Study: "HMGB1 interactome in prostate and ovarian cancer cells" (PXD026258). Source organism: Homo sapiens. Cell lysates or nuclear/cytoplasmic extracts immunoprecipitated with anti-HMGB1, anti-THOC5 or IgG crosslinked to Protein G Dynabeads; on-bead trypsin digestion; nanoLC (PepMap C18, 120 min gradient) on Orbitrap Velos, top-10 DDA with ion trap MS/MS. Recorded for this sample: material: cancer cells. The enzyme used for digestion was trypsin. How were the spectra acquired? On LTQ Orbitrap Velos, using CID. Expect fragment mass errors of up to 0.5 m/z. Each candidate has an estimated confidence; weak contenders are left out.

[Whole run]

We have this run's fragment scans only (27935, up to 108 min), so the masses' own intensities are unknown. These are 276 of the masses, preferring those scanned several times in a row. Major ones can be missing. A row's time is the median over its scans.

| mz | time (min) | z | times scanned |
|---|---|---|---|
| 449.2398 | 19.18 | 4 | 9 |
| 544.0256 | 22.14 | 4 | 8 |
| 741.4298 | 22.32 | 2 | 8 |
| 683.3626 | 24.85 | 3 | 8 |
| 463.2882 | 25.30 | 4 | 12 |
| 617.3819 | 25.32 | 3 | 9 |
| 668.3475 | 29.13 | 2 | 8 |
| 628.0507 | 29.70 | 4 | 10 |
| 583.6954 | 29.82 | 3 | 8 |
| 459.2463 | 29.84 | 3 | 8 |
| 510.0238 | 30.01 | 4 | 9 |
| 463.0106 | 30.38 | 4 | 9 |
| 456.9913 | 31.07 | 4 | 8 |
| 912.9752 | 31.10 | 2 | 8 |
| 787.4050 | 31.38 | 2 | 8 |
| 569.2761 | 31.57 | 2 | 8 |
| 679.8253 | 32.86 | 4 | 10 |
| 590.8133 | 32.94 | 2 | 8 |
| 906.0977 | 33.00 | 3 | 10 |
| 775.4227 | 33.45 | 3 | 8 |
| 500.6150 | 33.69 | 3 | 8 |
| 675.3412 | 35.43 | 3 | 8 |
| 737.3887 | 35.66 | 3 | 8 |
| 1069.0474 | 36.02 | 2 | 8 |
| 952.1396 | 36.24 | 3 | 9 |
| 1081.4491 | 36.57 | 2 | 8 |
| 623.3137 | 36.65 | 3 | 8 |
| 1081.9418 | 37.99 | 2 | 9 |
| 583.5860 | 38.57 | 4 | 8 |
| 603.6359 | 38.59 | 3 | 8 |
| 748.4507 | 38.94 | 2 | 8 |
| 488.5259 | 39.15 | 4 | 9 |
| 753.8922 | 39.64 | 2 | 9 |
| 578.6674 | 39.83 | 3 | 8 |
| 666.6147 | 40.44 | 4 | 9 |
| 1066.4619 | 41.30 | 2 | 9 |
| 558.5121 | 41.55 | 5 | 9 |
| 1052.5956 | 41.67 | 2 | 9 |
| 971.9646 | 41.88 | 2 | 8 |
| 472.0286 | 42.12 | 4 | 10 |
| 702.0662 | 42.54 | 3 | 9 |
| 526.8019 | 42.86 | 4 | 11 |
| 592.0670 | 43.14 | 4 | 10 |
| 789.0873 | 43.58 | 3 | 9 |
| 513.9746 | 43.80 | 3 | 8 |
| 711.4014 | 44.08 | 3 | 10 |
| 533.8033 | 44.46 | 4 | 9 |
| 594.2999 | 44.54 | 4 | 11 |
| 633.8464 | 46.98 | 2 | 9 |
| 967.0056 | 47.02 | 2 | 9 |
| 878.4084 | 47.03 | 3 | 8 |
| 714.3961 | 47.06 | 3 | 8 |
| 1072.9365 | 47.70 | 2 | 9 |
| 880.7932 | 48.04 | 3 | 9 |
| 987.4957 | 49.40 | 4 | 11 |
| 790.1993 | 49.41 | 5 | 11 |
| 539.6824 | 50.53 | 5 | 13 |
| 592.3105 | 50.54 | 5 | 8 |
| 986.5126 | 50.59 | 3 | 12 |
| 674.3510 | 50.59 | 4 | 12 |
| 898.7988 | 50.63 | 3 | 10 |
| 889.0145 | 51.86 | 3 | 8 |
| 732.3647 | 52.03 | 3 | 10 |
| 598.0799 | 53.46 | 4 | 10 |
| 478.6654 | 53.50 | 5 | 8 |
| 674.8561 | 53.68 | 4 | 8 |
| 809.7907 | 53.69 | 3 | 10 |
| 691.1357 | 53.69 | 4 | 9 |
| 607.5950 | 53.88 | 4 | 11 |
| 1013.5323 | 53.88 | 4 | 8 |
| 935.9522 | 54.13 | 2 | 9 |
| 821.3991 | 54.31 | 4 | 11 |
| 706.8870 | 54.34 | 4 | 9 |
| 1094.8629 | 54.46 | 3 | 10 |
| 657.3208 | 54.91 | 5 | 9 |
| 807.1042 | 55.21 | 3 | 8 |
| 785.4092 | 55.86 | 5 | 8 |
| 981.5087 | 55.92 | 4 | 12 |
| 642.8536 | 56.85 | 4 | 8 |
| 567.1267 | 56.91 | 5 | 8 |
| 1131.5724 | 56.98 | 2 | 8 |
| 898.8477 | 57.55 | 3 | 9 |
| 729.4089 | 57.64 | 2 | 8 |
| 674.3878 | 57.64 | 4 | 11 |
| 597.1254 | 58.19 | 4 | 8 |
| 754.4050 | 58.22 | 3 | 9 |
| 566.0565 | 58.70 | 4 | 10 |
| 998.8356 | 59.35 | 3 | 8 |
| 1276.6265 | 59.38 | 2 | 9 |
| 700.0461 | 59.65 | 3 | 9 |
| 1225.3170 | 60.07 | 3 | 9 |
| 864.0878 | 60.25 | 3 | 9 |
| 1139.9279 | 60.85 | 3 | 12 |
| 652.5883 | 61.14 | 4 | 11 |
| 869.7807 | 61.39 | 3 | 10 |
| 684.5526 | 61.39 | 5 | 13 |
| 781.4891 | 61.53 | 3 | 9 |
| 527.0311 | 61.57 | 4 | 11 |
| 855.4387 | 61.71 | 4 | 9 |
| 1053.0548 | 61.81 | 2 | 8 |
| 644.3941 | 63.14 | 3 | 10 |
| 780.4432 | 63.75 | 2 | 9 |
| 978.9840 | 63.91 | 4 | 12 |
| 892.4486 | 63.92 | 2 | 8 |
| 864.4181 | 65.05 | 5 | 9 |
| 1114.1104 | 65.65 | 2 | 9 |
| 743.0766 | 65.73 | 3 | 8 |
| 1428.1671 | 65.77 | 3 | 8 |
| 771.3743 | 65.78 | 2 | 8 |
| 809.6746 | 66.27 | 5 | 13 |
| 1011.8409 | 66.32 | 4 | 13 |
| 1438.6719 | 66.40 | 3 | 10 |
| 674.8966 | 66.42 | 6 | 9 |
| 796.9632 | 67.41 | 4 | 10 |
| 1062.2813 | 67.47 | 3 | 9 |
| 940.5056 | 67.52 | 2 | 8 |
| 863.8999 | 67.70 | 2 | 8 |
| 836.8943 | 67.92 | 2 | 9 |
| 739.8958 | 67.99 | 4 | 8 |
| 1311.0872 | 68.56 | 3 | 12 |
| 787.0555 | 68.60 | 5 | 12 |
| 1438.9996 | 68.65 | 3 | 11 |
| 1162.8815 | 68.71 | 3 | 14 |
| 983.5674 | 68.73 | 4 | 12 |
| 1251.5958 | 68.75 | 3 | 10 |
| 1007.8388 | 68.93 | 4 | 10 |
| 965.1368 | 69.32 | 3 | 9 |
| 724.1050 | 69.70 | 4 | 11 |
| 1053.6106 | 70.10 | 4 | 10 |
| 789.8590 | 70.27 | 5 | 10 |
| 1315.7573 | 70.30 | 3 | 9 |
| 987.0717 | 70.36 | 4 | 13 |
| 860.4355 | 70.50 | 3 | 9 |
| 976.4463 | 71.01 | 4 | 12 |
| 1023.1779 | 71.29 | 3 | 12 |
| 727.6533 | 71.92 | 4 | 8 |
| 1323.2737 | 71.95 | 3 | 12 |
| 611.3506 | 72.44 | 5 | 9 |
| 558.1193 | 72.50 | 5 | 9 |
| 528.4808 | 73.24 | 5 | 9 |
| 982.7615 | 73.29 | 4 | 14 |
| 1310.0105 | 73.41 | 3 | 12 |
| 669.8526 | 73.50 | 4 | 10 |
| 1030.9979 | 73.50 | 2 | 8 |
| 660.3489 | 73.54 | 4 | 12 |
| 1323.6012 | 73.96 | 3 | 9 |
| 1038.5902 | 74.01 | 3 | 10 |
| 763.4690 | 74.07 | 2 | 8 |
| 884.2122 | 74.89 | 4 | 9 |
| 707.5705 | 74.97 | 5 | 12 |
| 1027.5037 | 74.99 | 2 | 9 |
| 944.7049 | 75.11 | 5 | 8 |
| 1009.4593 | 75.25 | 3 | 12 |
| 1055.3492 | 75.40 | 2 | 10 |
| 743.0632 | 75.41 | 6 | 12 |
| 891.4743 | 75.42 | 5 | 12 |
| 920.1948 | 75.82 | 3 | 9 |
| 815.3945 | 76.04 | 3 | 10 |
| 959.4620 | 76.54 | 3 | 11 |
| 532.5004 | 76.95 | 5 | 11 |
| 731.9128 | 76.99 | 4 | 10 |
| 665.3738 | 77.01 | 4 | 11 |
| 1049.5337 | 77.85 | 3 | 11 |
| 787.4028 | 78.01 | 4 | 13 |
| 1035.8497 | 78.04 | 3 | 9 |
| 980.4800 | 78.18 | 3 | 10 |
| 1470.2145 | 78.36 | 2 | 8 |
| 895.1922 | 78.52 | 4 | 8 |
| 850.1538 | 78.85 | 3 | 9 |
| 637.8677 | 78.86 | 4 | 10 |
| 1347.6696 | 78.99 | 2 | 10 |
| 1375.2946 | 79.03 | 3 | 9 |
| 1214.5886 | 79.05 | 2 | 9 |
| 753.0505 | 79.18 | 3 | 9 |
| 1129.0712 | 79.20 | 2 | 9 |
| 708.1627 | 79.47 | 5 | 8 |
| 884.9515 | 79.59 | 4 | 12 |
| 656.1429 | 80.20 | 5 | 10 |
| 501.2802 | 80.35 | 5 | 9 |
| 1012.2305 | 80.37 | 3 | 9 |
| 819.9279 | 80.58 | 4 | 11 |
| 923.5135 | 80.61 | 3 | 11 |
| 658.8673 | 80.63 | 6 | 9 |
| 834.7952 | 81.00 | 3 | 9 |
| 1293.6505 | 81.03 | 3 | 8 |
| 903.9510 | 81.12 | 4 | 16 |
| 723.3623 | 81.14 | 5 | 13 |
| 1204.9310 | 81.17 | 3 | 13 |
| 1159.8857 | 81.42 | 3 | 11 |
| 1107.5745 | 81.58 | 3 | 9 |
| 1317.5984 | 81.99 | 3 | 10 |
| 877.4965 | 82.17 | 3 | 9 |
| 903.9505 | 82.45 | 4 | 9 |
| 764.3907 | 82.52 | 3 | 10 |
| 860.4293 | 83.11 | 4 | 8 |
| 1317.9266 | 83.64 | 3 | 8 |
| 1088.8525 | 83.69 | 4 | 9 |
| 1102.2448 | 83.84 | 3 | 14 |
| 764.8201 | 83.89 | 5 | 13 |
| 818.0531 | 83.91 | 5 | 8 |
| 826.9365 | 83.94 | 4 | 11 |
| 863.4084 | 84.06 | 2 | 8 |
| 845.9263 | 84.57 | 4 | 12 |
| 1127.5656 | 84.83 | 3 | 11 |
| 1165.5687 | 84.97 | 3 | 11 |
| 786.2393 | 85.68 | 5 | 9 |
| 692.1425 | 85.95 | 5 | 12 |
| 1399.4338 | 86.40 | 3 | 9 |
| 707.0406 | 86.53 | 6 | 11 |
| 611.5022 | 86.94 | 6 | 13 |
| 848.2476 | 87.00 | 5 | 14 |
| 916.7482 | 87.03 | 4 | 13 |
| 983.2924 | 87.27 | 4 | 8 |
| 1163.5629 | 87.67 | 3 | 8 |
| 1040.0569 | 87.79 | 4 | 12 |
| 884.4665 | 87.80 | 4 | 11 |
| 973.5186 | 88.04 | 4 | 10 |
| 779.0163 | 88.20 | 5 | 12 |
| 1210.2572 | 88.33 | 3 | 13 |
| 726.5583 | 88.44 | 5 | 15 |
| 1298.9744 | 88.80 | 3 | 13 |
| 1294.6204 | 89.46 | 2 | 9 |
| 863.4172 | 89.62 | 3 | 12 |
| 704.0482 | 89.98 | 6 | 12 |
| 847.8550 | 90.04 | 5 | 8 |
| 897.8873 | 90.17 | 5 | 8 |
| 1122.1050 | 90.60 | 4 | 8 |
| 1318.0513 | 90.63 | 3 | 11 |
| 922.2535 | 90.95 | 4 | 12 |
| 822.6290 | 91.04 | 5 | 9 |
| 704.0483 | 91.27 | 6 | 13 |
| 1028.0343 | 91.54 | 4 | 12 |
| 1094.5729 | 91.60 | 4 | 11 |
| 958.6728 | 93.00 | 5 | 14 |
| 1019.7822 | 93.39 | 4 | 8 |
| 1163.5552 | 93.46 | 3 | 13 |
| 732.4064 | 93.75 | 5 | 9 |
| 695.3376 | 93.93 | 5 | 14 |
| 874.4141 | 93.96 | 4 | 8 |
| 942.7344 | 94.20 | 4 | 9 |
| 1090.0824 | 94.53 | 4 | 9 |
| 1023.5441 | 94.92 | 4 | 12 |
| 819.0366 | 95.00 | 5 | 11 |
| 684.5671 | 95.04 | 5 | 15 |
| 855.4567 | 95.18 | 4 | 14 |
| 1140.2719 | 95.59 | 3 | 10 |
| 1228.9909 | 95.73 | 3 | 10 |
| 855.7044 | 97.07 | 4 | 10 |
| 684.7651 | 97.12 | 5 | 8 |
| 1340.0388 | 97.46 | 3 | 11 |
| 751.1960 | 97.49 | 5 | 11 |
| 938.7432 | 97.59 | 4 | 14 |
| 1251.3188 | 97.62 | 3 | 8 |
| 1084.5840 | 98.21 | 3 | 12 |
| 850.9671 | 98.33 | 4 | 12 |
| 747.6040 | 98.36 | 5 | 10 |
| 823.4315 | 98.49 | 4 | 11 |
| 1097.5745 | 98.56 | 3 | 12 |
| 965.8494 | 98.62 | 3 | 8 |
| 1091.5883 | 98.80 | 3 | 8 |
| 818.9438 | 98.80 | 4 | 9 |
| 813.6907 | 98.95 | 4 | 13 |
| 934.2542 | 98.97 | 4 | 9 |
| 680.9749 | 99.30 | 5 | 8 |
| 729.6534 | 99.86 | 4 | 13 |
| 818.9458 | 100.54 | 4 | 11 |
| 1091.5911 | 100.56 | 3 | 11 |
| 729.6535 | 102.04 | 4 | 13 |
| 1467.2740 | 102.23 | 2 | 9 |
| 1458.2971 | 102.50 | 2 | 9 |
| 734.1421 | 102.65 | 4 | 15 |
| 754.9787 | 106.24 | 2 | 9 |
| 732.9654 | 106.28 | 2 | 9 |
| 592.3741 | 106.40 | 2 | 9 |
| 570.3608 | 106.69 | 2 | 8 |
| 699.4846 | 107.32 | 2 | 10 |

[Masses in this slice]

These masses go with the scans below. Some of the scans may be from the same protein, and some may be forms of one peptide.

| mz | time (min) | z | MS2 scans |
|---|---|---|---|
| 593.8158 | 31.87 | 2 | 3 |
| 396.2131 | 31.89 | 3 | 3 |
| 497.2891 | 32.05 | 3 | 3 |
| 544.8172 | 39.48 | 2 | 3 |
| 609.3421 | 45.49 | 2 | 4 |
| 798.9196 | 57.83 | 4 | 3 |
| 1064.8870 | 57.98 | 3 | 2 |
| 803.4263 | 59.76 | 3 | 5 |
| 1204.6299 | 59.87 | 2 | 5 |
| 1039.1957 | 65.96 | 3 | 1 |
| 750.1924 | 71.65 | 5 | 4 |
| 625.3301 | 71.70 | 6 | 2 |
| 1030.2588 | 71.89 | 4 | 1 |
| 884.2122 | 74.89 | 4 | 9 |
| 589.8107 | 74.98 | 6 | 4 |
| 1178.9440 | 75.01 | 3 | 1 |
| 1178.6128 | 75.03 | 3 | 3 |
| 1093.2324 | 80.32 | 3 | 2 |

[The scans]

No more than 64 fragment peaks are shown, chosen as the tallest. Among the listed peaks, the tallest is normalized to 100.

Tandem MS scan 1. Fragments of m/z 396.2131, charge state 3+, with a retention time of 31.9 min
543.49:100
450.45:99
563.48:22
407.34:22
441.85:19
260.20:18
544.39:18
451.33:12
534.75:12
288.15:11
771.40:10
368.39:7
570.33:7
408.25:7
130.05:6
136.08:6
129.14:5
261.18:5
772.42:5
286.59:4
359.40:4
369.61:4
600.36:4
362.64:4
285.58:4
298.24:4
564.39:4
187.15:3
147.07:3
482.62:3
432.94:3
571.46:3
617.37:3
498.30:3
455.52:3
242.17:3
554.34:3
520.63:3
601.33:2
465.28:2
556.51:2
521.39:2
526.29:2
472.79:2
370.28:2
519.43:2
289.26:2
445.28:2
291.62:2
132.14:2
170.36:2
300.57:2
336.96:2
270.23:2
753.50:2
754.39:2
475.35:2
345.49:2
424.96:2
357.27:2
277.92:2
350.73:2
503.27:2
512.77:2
Labelled peaks:
ion	m/z
y(1)	147.07
y(2)	260.20
y(3)	407.34
y(4)	570.33
y(6)	771.40
y(7)++	450.45
y(8)++	543.49
b(2)	288.15
b(4)	503.27
b(5)	617.37
y(1)-H2O	129.14
y(1)-NH3	130.05
y(2)-H2O	242.17
y(8)-NH3++ or y(8)-H2O++	534.75
imm Y	136.08
y(3) M+1	408.25
y(4) M+1	571.46
y(6) M+1	772.42
Peptide: TWKSNYFLK, very strong
Source protein: Large ribosomal subunit protein uL10 (RPLP0, P05388) (or a close relative)

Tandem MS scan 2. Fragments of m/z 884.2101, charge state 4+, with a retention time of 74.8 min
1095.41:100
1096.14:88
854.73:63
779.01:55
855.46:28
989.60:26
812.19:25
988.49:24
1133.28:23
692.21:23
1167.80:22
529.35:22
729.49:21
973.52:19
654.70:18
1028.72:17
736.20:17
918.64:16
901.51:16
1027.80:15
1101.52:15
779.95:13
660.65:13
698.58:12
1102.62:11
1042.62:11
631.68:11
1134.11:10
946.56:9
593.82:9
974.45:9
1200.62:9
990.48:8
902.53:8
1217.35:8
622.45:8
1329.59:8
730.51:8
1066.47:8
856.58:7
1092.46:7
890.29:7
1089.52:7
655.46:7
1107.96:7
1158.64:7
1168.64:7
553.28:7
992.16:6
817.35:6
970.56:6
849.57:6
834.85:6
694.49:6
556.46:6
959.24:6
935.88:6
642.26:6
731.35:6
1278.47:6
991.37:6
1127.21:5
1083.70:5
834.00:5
Labelled peaks:
ion	m/z
y(4)	529.35
y(5)	642.26
y(8)	901.51
y(9)	988.49
y(10)	1101.52
y(11)	1200.62
y(18)++	992.16
y(23)+++	854.73
y(29)+++	1095.41
y(30)+++	1133.28
b(8)	973.52
b(15)++	890.29
b(15)+++	593.82
b(16)++	946.56
b(16)+++	631.68
b(17)+++	660.65
b(20)++	1167.80
b(20)+++	779.01
b(21)++	1217.35
y(9)-H2O	970.56
y(10)-H2O	1083.70
b(20)-H2O++	1158.64
y(6) or b(6)	729.49
y(12) or a(11)	1329.59
y(8) M+1	902.53
b(8) M+1	974.45
y(10) M+1	1102.62
Peptide: HISDLYEDLRDGHNLISLLEVLSGDSLPREK, very strong
Source protein: Plectin (PLEC, Q15149)

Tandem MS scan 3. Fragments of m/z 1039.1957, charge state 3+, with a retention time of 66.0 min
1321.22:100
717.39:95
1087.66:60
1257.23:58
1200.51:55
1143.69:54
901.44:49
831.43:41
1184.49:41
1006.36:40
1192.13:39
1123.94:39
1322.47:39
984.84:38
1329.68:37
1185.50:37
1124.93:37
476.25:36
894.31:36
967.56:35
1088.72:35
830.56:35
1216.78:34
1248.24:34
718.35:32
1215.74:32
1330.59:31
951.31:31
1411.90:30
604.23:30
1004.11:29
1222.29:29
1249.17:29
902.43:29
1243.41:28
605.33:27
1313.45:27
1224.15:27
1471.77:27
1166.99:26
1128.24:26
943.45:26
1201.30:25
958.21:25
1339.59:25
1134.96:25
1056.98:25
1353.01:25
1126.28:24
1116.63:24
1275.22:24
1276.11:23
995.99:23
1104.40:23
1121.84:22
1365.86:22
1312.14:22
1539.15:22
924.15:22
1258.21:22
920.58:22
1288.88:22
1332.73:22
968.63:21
Labelled peaks:
ion	m/z
y(4)	476.25
y(5)	604.23
y(6)	717.39
y(7)	830.56
y(8)	901.44
y(10)	1087.66
y(11)	1215.74
y(12)	1329.68
b(8)	943.45
b(11)	1184.49
b(16)++	894.31
b(17)++	951.31
b(21)++	1143.69
b(22)++	1200.51
y(6) M+1	718.35
y(8) M+1	902.43
y(10) M+1	1088.72
b(11) M+1	1185.50
y(12) M+1	1330.59
Peptide: IVTKLQMEAGLCEEQLNQADALLQSDVR, strong
Source protein: Plectin (PLEC, Q15149)

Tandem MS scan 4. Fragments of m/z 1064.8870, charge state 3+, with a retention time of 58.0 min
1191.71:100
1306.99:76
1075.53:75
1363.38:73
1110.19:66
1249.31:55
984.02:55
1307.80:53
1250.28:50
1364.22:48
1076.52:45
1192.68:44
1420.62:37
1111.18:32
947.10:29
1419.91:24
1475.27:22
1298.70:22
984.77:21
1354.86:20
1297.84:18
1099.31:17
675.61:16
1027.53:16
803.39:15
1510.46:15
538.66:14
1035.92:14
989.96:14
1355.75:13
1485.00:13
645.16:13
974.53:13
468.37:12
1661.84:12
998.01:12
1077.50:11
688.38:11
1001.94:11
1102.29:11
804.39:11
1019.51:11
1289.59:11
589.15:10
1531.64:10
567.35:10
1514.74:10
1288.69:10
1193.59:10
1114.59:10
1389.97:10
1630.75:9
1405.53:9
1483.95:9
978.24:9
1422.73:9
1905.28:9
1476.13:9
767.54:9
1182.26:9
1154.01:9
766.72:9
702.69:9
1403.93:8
Labelled peaks:
ion	m/z
y(6)	803.39
y(9)	1075.53
y(11)	1288.69
y(11)++	645.16
y(12)	1403.93
y(14)	1531.64
y(14)++	766.72
y(15)	1630.75
y(20)++	1110.19
y(21)++	1191.71
y(22)++	1249.31
y(23)++	1306.99
y(24)++	1363.38
y(25)++	1419.91
y(25)+++	947.10
y(26)++	1483.95
y(27)+++	1027.53
b(4)	468.37
b(8)	974.53
b(14)	1661.84
y(14)-NH3	1514.74
y(23)-H2O++	1297.84
y(9) M+1	1076.52
Peptide: IIQLLDDYPKCFIVGADNVGSKQMQQIR, strong
Source protein: Large ribosomal subunit protein uL10 (RPLP0, P05388) (or a close relative)

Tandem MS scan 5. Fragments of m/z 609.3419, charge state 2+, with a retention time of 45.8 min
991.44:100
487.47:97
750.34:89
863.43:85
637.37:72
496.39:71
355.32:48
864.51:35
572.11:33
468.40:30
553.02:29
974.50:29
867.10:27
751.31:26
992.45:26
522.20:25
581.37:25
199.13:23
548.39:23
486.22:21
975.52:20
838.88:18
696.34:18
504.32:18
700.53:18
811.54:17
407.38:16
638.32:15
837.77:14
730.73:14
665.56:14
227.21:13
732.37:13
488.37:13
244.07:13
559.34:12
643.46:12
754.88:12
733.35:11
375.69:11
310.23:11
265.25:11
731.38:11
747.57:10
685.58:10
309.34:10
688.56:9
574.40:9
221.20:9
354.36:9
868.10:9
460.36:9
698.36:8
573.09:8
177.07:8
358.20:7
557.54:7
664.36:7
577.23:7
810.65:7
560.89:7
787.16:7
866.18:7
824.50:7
Relative to scan 4, this peptide measures about 1974.97 Da lighter. Shared peaks include scan 4's b(4) and b(8). Moved by the same mass, divided by the ion's charge: that scan's y(24)++ to 375.69 (y(6)++ here), y(26)++ to 496.39 (y(8)++ here).
Labelled peaks:
ion	m/z
y(2)	244.07
y(4)	522.20
y(5)	637.37
y(6)	750.34
y(6)++	375.69
y(7)	863.43
y(8)	991.44
y(8)++	496.39
y(9)++	553.02
b(2)	227.21
b(3)	355.32
b(4)	468.40
b(5)	581.37
b(6)	696.34
b(7)	811.54
b(8)	974.50
y(6)-H2O	732.37
a(2)	199.13
y(5) M+1	638.32
y(6) M+1	751.31
y(7) M+1	864.51
b(8) M+1	975.52
y(8) M+1	992.45
Peptide: IIQLLDDYPK, very strong
Source protein: Large ribosomal subunit protein uL10 (RPLP0, P05388) (or a close relative)

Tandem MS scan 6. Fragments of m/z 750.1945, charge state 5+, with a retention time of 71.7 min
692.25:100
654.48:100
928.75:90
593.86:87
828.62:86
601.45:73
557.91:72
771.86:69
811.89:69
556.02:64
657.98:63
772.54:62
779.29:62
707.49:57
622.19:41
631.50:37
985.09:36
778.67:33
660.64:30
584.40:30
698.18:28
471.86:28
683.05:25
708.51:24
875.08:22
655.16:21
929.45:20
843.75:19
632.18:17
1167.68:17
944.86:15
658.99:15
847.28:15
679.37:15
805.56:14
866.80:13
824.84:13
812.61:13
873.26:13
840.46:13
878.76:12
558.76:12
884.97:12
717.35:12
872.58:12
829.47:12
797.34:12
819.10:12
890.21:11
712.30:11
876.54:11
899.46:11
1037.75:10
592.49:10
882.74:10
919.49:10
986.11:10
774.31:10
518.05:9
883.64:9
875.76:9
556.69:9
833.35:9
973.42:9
Against scan 2, the neutral mass is about 213.12 Da heavier. Shared peaks include scan 2's b(8), b(15)++, b(16)+++ and b(17)+++.
Labelled peaks:
ion	m/z
y(10)++	557.91
y(11)++	601.45
y(12)++	657.98
y(15)++	828.62
y(16)++	884.97
y(17)++	928.75
y(18)++	985.09
b(8)	973.42
b(10)++	622.19
b(11)++	679.37
b(14)++	833.35
b(15)++	890.21
b(16)+++	631.50
b(17)+++	660.64
b(21)+++	811.89
b(7)-H2O	840.46
Peptide: HISDLYEDLRDGHNLISLLEVLSGDSLPREKGR, very strong
Source protein: Plectin (PLEC, Q15149)

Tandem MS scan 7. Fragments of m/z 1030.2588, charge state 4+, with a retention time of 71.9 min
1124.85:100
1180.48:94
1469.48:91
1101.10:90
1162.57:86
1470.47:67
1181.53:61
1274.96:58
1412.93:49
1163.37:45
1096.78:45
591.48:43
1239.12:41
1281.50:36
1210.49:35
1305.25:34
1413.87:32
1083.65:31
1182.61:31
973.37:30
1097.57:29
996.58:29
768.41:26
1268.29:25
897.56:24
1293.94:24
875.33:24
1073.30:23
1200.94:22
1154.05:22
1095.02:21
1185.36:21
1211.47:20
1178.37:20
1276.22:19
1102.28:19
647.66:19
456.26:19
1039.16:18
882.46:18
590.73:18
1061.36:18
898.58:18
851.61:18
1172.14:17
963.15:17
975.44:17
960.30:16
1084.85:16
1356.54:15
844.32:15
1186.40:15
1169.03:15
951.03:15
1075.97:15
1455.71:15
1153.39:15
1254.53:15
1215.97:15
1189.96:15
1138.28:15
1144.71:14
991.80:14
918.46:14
Labelled peaks:
ion	m/z
y(4)	456.26
y(7)	768.41
y(8)	897.56
y(9)	996.58
y(10)	1083.65
y(11)	1180.48
y(12)	1293.94
y(12)++	647.66
y(22)++	1189.96
y(26)+++	963.15
y(28)+++	1039.16
y(29)+++	1101.10
y(30)+++	1124.85
y(31)+++	1162.57
b(24)++	1412.93
b(25)++	1469.48
b(21)-H2O++	1268.29
y(8) M+1	898.58
y(10) M+1	1084.85
y(11) M+1	1181.53
Peptide: YLQDLLAWVEENQHRVDGAEWGVDLPSVEAQLGSHR picked at isotope +1, strong
Source protein: Plectin (PLEC, Q15149)

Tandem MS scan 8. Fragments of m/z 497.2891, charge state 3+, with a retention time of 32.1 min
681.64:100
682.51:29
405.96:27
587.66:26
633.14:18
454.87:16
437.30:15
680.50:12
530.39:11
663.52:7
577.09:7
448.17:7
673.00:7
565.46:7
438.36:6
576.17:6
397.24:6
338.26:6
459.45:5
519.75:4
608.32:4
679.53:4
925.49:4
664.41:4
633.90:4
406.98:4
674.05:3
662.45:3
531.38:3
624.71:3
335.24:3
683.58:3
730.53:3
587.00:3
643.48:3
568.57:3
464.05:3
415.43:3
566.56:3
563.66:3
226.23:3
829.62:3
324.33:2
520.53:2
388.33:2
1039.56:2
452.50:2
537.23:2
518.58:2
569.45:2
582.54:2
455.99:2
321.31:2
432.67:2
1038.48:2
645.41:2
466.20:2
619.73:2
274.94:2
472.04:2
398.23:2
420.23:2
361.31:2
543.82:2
Labelled peaks:
ion	m/z
y(2)	338.26
y(3)	437.30
y(5)	679.53
y(6)++	405.96
y(8)++	519.75
y(10)++	633.14
y(11)++	681.64
b(2)	226.23
b(4)	452.50
b(6)	680.50
b(10)++	577.09
Peptide: KPLLIDMNKVYR, very strong
Source protein: Plectin (PLEC, Q15149)

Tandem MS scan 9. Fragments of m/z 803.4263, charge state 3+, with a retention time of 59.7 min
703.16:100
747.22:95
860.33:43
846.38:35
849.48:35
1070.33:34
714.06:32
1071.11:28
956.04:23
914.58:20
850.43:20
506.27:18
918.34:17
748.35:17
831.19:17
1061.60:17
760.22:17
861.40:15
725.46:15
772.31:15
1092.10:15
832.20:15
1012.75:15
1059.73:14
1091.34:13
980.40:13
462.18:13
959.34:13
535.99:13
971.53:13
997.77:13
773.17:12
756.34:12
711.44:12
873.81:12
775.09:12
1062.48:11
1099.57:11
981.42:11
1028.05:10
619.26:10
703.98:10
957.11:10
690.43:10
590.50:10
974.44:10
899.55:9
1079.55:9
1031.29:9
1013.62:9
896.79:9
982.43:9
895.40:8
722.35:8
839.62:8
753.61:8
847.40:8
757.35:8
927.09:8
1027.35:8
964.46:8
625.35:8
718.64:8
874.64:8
Relative to scan 4, the neutral mass is about 784.38 Da lighter. The peaks in common include that scan's b(8). Shifted by that mass, divided by the ion's charge: that scan's y(12) to 619.26 (y(6) here), y(14) to 747.22 (y(8) here), y(15) to 846.38 (y(9) here), y(23)++ to 914.58 (y(17)++ here), y(25)++ to 1027.35 (y(19)++ here).
Labelled peaks:
ion	m/z
y(6)	619.26
y(7)	690.43
y(8)	747.22
y(9)	846.38
y(10)	959.34
y(17)++	914.58
y(19)++	1027.35
b(8)	974.44
b(12)++	725.46
b(15)++	860.33
b(16)++	895.40
b(19)++	1059.73
y(8) M+1	748.35
y(9) M+1	847.40
Peptide: IIQLLDDYPKCFIVGADNVGSK, strong
Source protein: Large ribosomal subunit protein uL10 (RPLP0, P05388) (or a close relative)

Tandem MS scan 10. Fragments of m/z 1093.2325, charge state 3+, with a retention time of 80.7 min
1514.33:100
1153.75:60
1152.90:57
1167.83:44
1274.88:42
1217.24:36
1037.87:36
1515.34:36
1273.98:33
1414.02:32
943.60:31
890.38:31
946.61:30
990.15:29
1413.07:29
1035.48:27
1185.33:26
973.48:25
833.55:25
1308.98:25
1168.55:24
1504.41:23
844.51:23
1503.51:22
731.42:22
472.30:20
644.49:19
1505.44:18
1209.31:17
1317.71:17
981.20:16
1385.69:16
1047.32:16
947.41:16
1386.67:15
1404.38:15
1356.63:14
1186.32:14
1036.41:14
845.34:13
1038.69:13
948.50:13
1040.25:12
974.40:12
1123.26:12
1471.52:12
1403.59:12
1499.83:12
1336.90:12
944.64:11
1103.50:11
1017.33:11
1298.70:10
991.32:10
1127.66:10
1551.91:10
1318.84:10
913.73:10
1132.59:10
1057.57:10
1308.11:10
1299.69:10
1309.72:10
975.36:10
Labelled peaks:
ion	m/z
y(4)	472.30
y(6)	644.49
y(7)	731.42
y(8)	844.51
y(9)	943.60
y(12)	1298.70
y(13)	1385.69
y(21)++	1152.90
y(24)++	1356.63
y(27)++	1514.33
b(8)	973.48
b(15)++	890.38
b(18)++	1047.32
b(19)++	1103.50
b(22)++	1273.98
b(23)++	1317.71
y(8) M+1	845.34
y(9) M+1	944.64
b(8) M+1	974.40
y(12) M+1	1299.69
y(13) M+1	1386.67
Peptide: HISDLYEDLRDGHN(+0.98)LISLLEVLSGDSLPR, moderate
Source protein: Plectin (PLEC, Q15149), if the peptide is right

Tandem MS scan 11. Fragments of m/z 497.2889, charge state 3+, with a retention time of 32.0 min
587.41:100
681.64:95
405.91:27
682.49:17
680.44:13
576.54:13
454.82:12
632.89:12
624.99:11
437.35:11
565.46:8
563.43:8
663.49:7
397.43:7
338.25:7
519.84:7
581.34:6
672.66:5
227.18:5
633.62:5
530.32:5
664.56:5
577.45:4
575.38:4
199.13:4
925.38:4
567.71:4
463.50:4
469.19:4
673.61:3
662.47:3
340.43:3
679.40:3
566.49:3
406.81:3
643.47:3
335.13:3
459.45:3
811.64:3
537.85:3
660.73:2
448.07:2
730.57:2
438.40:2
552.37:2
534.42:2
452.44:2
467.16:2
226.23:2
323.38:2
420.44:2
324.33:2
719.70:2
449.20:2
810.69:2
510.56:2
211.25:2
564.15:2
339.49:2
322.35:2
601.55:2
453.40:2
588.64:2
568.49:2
The same precursor as scan 8 and at about the same time. Shared peaks include scan 8's b(6), y(2), y(3), y(5), y(6)++, y(8)++, y(10)++ and y(11)++.
Labelled peaks:
ion	m/z
y(2)	338.25
y(3)	437.35
y(5)	679.40
y(6)++	405.91
y(8)++	519.84
y(9)++	576.54
y(10)++	632.89
y(11)++	681.64
b(2)	226.23
b(4)	452.44
b(6)	680.44
b(7)	811.64
b(6)-NH3	663.49
b(5) or y(4)	565.46
y(3) M+1	438.40
Peptide: KPLLIDMNKVYR, very strong
Source protein: Plectin (PLEC, Q15149)

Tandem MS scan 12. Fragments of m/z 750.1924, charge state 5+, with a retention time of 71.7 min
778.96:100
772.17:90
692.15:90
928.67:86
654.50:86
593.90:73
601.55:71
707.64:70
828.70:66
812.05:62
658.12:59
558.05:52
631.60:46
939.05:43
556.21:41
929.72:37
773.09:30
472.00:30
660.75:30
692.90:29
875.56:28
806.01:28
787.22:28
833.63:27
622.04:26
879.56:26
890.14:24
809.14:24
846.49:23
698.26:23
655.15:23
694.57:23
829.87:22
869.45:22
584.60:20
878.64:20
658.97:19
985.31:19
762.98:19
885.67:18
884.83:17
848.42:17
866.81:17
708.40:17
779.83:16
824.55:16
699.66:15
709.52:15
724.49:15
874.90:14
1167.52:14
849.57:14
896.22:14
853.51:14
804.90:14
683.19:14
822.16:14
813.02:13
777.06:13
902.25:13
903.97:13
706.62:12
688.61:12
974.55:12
The same precursor as scan 6 and at about the same time. Recurring here: scan 6's b(16)+++, b(21)+++, y(10)++, y(11)++, y(12)++, y(15)++, y(17)++ and y(18)++.
Labelled peaks:
ion	m/z
y(8)++	472.00
y(10)++	558.05
y(11)++	601.55
y(12)++	658.12
y(14)++	772.17
y(15)++	828.70
y(17)++	928.67
y(18)++	985.31
b(10)++	622.04
b(14)++	833.63
b(15)++	890.14
b(16)+++	631.60
b(21)+++	812.05
y(13)++ or b(12)++	707.64
b(20)++ or y(21)++	1167.52
Peptide: HISDLYEDLRDGHNLISLLEVLSGDSLPREKGR, strong
Source protein: Plectin (PLEC, Q15149)

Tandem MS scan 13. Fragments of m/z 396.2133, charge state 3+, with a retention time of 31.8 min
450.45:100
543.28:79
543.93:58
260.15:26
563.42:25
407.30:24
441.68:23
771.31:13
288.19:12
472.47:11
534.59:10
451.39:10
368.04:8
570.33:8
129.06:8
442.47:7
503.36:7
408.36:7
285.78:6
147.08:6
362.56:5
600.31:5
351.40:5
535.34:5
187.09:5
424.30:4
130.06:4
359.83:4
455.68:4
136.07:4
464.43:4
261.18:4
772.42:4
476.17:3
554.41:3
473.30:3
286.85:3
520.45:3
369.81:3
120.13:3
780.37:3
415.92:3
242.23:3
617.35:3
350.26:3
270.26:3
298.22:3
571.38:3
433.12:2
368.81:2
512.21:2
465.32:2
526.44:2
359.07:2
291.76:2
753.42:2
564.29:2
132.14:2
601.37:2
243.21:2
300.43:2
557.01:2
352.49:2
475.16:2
Same precursor as scan 1 and at about the same time. The peaks in common include that scan's b(4), b(5), y(1), y(3), y(4), y(6), y(7)++ and y(8)++.
Labelled peaks:
ion	m/z
y(1)	147.08
y(3)	407.30
y(4)	570.33
y(4)++	285.78
y(6)	771.31
y(7)++	450.45
y(8)++	543.28
b(2)	288.19
b(4)	503.36
b(5)	617.35
b(6)	780.37
y(8)-H2O++	534.59
y(2) or a(2)	260.15
y(7)-H2O++ or y(7)-NH3++	441.68
imm F	120.13
imm Y	136.07
y(3) M+1	408.36
y(4) M+1	571.38
y(6) M+1	772.42
Peptide: TWKSNYFLK, very strong
Source protein: Large ribosomal subunit protein uL10 (RPLP0, P05388) (or a close relative)

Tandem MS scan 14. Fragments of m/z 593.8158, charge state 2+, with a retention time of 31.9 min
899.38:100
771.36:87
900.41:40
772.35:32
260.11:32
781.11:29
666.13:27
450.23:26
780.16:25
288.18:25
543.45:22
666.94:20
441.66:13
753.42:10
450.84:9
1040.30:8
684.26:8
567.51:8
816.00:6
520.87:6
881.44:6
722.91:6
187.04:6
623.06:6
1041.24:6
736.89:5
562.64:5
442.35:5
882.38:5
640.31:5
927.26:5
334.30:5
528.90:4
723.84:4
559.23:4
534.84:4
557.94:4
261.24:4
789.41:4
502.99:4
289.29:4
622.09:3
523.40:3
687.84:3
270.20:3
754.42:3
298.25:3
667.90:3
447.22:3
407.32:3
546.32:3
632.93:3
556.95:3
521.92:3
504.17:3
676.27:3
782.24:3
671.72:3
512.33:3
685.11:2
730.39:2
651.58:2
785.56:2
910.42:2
The same neutral mass as scan 1, in a different charge state and at about the same time. Recurring here: scan 1's b(2), y(3), y(6), y(7)++ and y(8)++.
Labelled peaks:
ion	m/z
y(3)	407.32
y(5)	684.26
y(6)	771.36
y(7)	899.38
y(7)++	450.23
y(8)++	543.45
b(2)	288.18
b(6)	780.16
b(7)	927.26
b(8)	1040.30
y(6)-H2O	753.42
y(7)-H2O	881.44
b(7)-NH3	910.42
y(2) or a(2)	260.11
y(5) M+1	685.11
y(6) M+1	772.35
y(7) M+1	900.41
b(8) M+1	1041.24
Peptide: TWKSNYFLK, very strong
Source protein: Large ribosomal subunit protein uL10 (RPLP0, P05388) (or a close relative)

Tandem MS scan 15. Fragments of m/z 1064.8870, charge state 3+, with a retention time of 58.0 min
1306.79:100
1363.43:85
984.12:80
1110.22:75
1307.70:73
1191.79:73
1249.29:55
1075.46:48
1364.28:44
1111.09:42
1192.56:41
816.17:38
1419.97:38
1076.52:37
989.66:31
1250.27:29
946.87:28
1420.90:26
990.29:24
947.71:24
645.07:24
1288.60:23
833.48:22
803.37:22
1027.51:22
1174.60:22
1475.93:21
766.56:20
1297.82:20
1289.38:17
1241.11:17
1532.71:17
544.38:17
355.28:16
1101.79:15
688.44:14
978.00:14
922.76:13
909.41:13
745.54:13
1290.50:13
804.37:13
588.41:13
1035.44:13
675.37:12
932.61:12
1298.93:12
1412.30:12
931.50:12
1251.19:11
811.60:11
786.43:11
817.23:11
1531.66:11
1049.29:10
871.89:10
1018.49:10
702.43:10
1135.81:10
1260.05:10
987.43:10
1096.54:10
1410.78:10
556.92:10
Same precursor as scan 4 and at about the same time. Recurring here: that scan's y(20)++, y(21)++, y(22)++, y(23)++, y(24)++, y(25)++, y(25)+++ and y(27)+++.
Labelled peaks:
ion	m/z
y(5)	675.37
y(6)	803.37
y(7)	931.50
y(8)	1018.49
y(9)	1075.46
y(10)	1174.60
y(11)	1288.60
y(11)++	645.07
y(14)	1531.66
y(14)++	766.56
y(15)++	816.17
y(20)++	1110.22
y(21)++	1191.79
y(22)++	1249.29
y(23)++	1306.79
y(24)++	1363.43
y(24)+++	909.41
y(25)++	1419.97
y(25)+++	946.87
y(26)+++	989.66
y(27)+++	1027.51
b(3)	355.28
b(23)++	1260.05
y(25)-H2O++	1410.78
y(4) or y(15)+++	544.38
y(6) M+1	804.37
y(9) M+1	1076.52
Peptide: IIQLLDDYPKCFIVGADNVGSKQMQQIR, strong
Source protein: Large ribosomal subunit protein uL10 (RPLP0, P05388) (or a close relative)

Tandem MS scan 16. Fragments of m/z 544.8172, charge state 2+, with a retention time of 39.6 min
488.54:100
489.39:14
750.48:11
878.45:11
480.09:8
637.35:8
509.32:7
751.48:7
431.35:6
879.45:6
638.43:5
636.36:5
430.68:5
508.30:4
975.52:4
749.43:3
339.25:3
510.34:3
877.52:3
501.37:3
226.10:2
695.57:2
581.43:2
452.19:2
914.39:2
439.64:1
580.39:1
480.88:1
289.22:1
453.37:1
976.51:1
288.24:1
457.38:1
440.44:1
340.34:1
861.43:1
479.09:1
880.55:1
Labelled peaks:
ion	m/z
y(3)	508.30
y(4)	636.36
y(7)	975.52
y(7)++	488.54
b(5)	581.43
b(6)-NH3	750.48
b(6)-NH3 M+1	751.48
y(7) M+1	976.51
Peptide: LLLLQWM(+15.99)R, strong or LLLLQW(+15.99)MR, very weak
The site of the modification is ambiguous.
Source protein: Plectin (PLEC, Q15149)

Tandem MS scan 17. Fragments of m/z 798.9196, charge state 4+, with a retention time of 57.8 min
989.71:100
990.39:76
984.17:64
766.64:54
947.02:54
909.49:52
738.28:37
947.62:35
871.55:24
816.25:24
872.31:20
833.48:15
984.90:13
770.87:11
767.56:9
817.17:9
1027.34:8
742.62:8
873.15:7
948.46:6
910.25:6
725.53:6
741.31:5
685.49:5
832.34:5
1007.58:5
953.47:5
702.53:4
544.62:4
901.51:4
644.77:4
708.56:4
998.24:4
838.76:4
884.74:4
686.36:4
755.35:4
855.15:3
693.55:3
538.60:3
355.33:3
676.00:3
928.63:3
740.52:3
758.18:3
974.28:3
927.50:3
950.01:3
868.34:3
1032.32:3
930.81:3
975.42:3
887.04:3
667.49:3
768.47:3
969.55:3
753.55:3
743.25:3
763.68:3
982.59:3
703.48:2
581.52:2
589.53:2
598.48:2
Same neutral mass as scan 4, in a different charge state and at about the same time. Shared peaks include scan 4's y(14)++, y(25)+++ and y(27)+++.
Labelled peaks:
ion	m/z
y(13)++	738.28
y(14)++	766.64
y(15)++	816.25
y(22)+++	833.48
y(23)+++	871.55
y(24)+++	909.49
y(25)+++	947.02
y(26)+++	989.71
y(27)+++	1027.34
b(3)	355.33
b(5)	581.52
Peptide: IIQLLDDYPKCFIVGADNVGSKQMQQIR, strong
Source protein: Large ribosomal subunit protein uL10 (RPLP0, P05388) (or a close relative)

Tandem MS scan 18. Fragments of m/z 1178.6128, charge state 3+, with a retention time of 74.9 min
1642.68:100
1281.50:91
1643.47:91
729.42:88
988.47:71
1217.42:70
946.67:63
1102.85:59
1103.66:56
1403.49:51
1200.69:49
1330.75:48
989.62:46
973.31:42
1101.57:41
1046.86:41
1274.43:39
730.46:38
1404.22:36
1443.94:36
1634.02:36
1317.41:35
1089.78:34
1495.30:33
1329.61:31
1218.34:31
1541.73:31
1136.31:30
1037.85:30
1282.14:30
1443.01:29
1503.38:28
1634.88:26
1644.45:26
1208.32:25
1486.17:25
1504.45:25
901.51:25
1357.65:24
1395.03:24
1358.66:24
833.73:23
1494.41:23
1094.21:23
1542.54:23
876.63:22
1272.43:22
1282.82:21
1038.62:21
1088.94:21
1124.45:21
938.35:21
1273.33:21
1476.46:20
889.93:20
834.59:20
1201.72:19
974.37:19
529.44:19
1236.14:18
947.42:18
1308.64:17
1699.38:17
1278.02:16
The same neutral mass as scan 2, in a different charge state and at about the same time. Recurring here: scan 2's b(15)++, b(16)++, b(21)++, y(4), y(8), y(9), y(10) and y(11).
Labelled peaks:
ion	m/z
y(4)	529.44
y(6)	729.42
y(8)	901.51
y(9)	988.47
y(10)	1101.57
y(11)	1200.69
y(12)	1329.61
y(20)++	1088.94
y(23)++	1281.50
y(27)++	1541.73
y(30)++	1699.38
b(8)	973.31
b(11)	1357.65
b(14)++	833.73
b(15)++	889.93
b(16)++	946.67
b(18)++	1046.86
b(19)++	1102.85
b(21)++	1217.42
b(23)++	1317.41
b(27)++	1503.38
b(19)-H2O++	1094.21
b(21)-H2O++	1208.32
b(27)-H2O++	1494.41
b(23)-NH3++ or b(23)-H2O++	1308.64
y(25)++ or b(25)++	1403.49
y(29)++ or y(15)	1642.68
y(6) M+1	730.46
b(8) M+1	974.37
y(9) M+1	989.62
y(11) M+1	1201.72
b(11) M+1	1358.66
Peptide: HISDLYEDLRDGHNLISLLEVLSGDSLPREK, very strong
Source protein: Plectin (PLEC, Q15149)

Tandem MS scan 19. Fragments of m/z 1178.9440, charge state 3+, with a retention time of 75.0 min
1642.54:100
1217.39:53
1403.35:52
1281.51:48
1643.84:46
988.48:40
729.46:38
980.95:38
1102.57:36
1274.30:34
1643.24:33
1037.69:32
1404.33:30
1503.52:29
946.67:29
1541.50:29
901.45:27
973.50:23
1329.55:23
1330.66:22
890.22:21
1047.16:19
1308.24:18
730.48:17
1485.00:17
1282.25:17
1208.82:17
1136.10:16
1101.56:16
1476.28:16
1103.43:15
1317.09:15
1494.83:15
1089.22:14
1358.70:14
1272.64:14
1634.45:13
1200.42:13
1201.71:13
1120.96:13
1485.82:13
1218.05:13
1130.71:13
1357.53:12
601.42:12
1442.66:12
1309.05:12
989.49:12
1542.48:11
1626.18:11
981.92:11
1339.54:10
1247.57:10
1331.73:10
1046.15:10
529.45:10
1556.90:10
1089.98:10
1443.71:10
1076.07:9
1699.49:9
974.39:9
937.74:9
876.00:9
Labelled peaks:
ion	m/z
y(4)	529.45
y(6)	729.46
y(8)	901.45
y(9)	988.48
y(10)	1101.56
y(11)	1200.42
y(13)	1442.66
y(20)++	1089.22
y(23)++	1281.51
y(26)++	1485.00
y(27)++	1541.50
y(29)++	1642.54
b(8)	973.50
b(11)	1357.53
b(15)++	890.22
b(16)++	946.67
b(21)++	1217.39
b(23)++	1317.09
b(27)++	1503.52
b(11)-H2O	1339.54
b(17)-H2O++	980.95
b(18)-H2O++	1037.69
b(23)-H2O++	1308.24
y(12) or a(11)	1329.55
y(25)++ or b(25)++	1403.35
y(6) M+1	730.48
b(8) M+1	974.39
y(9) M+1	989.49
y(13) M+1	1443.71
Peptide: HISDLYEDLRDGHNLISLLEVLSGDSLPREK picked at isotope +1, weak or HISDLYEDLR(+0.98)DGHNLISLLEVLSGDSLPREK, very weak or HISDLYEDLRDGHN(+0.98)LISLLEVLSGDSLPREK, very weak
Source protein: Plectin (PLEC, Q15149), if the peptide is right

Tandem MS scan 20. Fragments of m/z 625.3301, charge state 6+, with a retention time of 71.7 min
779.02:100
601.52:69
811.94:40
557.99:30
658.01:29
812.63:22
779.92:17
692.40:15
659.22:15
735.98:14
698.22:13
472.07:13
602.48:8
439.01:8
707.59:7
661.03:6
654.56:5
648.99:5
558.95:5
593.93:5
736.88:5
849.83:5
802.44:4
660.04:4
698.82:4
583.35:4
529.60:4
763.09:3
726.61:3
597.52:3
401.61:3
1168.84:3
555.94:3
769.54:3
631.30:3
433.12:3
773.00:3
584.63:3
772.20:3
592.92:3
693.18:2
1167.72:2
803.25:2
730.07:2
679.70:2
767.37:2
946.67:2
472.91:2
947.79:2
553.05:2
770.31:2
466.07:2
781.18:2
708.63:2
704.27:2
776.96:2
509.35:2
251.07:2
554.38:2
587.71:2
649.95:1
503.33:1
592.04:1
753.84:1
Same neutral mass as scan 6, in a different charge state and at about the same time. Recurring here: scan 6's b(21)+++, y(10)++, y(11)++ and y(12)++.
Labelled peaks:
ion	m/z
y(10)++	557.99
y(11)++	601.52
y(12)++	658.01
b(18)+++	698.22
b(19)+++	735.98
b(20)+++	779.02
b(21)+++	811.94
y(8)++ or y(4)-NH3	472.07
b(18)-H2O+++ or b(18)-NH3+++	692.40
Peptide: HISDLYEDLRDGHNLISLLEVLSGDSLPREKGR, strong
Source protein: Plectin (PLEC, Q15149)

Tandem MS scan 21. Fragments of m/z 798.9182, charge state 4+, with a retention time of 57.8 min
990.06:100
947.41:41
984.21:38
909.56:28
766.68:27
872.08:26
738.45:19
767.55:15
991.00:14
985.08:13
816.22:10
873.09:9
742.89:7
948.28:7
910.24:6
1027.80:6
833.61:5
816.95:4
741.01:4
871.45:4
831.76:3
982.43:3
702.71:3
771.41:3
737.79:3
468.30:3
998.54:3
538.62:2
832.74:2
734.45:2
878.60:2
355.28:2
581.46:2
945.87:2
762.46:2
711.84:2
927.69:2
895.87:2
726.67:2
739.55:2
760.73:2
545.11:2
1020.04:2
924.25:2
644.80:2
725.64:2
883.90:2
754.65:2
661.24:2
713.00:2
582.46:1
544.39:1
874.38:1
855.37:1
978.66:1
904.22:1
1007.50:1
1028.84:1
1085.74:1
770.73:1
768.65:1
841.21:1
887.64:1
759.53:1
Same neutral mass as scan 15, at another charge and at about the same time. Recurring here: scan 15's b(3), y(14)++, y(15)++ and y(24)+++.
Labelled peaks:
ion	m/z
y(13)++	737.79
y(14)++	766.68
y(15)++	816.22
y(24)+++	909.56
b(3)	355.28
b(4)	468.30
b(5)	581.46
b(14)++	831.76
Peptide: IIQLLDDYPKCFIVGADNVGSKQMQQIR, strong
Source protein: Large ribosomal subunit protein uL10 (RPLP0, P05388) (or a close relative)

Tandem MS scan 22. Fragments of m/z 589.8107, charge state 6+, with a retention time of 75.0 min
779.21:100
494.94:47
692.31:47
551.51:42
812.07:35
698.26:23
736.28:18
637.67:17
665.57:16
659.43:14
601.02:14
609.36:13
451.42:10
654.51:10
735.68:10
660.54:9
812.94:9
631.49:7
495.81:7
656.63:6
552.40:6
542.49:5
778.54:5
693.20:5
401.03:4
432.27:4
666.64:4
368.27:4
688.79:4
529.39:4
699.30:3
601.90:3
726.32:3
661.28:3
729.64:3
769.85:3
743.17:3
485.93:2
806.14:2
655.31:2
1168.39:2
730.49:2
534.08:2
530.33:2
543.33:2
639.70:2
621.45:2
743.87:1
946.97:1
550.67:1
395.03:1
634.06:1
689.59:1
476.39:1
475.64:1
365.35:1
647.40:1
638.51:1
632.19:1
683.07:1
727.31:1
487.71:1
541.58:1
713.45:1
Compared with scan 12, the neutral mass is about 213.11 Da lighter. The peaks in common include that scan's b(21)+++. Shifted by that mass, divided by the ion's charge: that scan's y(10)++ to 451.42 (y(8)++ here), y(11)++ to 494.94 (y(9)++ here), y(12)++ to 551.51 (y(10)++ here), y(14)++ to 665.57 (y(12)++ here).
Labelled peaks:
ion	m/z
y(3)	432.27
y(4)	529.39
y(8)++	451.42
y(9)++	494.94
y(10)++	551.51
y(11)++	601.02
y(12)++	665.57
y(14)++	778.54
b(18)+++	698.26
b(19)+++	735.68
b(21)+++	812.07
Peptide: HISDLYEDLRDGHNLISLLEVLSGDSLPREK, very strong
Source protein: Plectin (PLEC, Q15149)

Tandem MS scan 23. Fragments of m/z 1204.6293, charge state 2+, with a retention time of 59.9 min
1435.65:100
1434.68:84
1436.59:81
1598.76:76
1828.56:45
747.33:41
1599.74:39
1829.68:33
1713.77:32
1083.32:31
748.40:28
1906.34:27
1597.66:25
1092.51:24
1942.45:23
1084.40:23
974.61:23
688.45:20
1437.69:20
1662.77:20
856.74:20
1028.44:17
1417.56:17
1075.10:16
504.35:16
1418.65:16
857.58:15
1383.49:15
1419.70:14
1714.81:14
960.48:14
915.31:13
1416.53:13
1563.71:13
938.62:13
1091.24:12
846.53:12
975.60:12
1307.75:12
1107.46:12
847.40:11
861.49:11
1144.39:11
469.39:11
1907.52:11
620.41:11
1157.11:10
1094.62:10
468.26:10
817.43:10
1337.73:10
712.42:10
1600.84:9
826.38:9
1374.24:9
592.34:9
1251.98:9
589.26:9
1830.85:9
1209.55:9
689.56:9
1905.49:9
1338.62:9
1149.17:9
The same neutral mass as scan 9, in a different charge state and at about the same time. The peaks in common include that scan's b(8), y(8) and y(9).
Labelled peaks:
ion	m/z
y(5)	504.35
y(8)	747.33
y(9)	846.53
y(12)	1209.55
y(13)	1337.73
y(14)	1434.68
y(15)	1597.66
b(4)	468.26
b(8)	974.61
b(8) M+1	975.60
y(13) M+1	1338.62
Peptide: IIQLLDDYPKCFIVGADNVGSK, strong
Source protein: Large ribosomal subunit protein uL10 (RPLP0, P05388) (or a close relative)

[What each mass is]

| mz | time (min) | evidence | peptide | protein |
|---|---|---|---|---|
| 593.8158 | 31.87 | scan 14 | TWKSNYFLK | RPLP0 (or a close relative) |
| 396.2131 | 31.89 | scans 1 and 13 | TWKSNYFLK | RPLP0 (or a close relative) |
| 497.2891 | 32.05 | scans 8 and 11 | KPLLIDMNKVYR | PLEC |
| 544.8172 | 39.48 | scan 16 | LLLLQWM(+15.99)R (site uncertain) | PLEC |
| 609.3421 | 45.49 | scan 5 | IIQLLDDYPK | RPLP0 (or a close relative) |
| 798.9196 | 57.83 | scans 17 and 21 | IIQLLDDYPKCFIVGADNVGSKQMQQIR | RPLP0 (or a close relative) |
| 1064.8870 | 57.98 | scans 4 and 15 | IIQLLDDYPKCFIVGADNVGSKQMQQIR | RPLP0 (or a close relative) |
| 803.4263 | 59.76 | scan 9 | IIQLLDDYPKCFIVGADNVGSK | RPLP0 (or a close relative) |
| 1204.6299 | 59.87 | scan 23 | IIQLLDDYPKCFIVGADNVGSK | RPLP0 (or a close relative) |
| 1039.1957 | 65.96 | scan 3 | IVTKLQMEAGLCEEQLNQADALLQSDVR | PLEC |
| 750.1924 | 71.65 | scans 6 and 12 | HISDLYEDLRDGHNLISLLEVLSGDSLPREKGR | PLEC |
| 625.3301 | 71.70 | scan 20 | HISDLYEDLRDGHNLISLLEVLSGDSLPREKGR | PLEC |
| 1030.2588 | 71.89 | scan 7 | YLQDLLAWVEENQHRVDGAEWGVDLPSVEAQLGSHR picked at isotope +1 | PLEC |
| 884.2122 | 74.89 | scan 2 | HISDLYEDLRDGHNLISLLEVLSGDSLPREK | PLEC |
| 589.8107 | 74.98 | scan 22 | HISDLYEDLRDGHNLISLLEVLSGDSLPREK | PLEC |
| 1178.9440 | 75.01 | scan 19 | HISDLYEDLRDGHNLISLLEVLSGDSLPREK picked at isotope +1 (only a guess) | PLEC, if the peptide is right |
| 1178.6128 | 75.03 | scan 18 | HISDLYEDLRDGHNLISLLEVLSGDSLPREK | PLEC |
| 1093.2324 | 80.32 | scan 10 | HISDLYEDLRDGHN(+0.98)LISLLEVLSGDSLPR (uncertain) | PLEC, if the peptide is right |

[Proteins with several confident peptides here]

- Scans 1, 4, 5, 9, 13, 14, 15, 17, 21 and 23: 4 peptides of Large ribosomal subunit protein uL10 (RPLP0, P05388). These scans cover residues 8-44 of its 317 residues. Each could also come from a close relative.
- Scans 2, 3, 6, 7, 8, 11, 12, 16, 18, 20 and 22: 6 peptides of Plectin (PLEC, Q15149). These scans cover residues 199-231, 338-349, 426-433, 534-561 and 661-696 of its 4684 residues. Scans 10 and 19 may belong here too.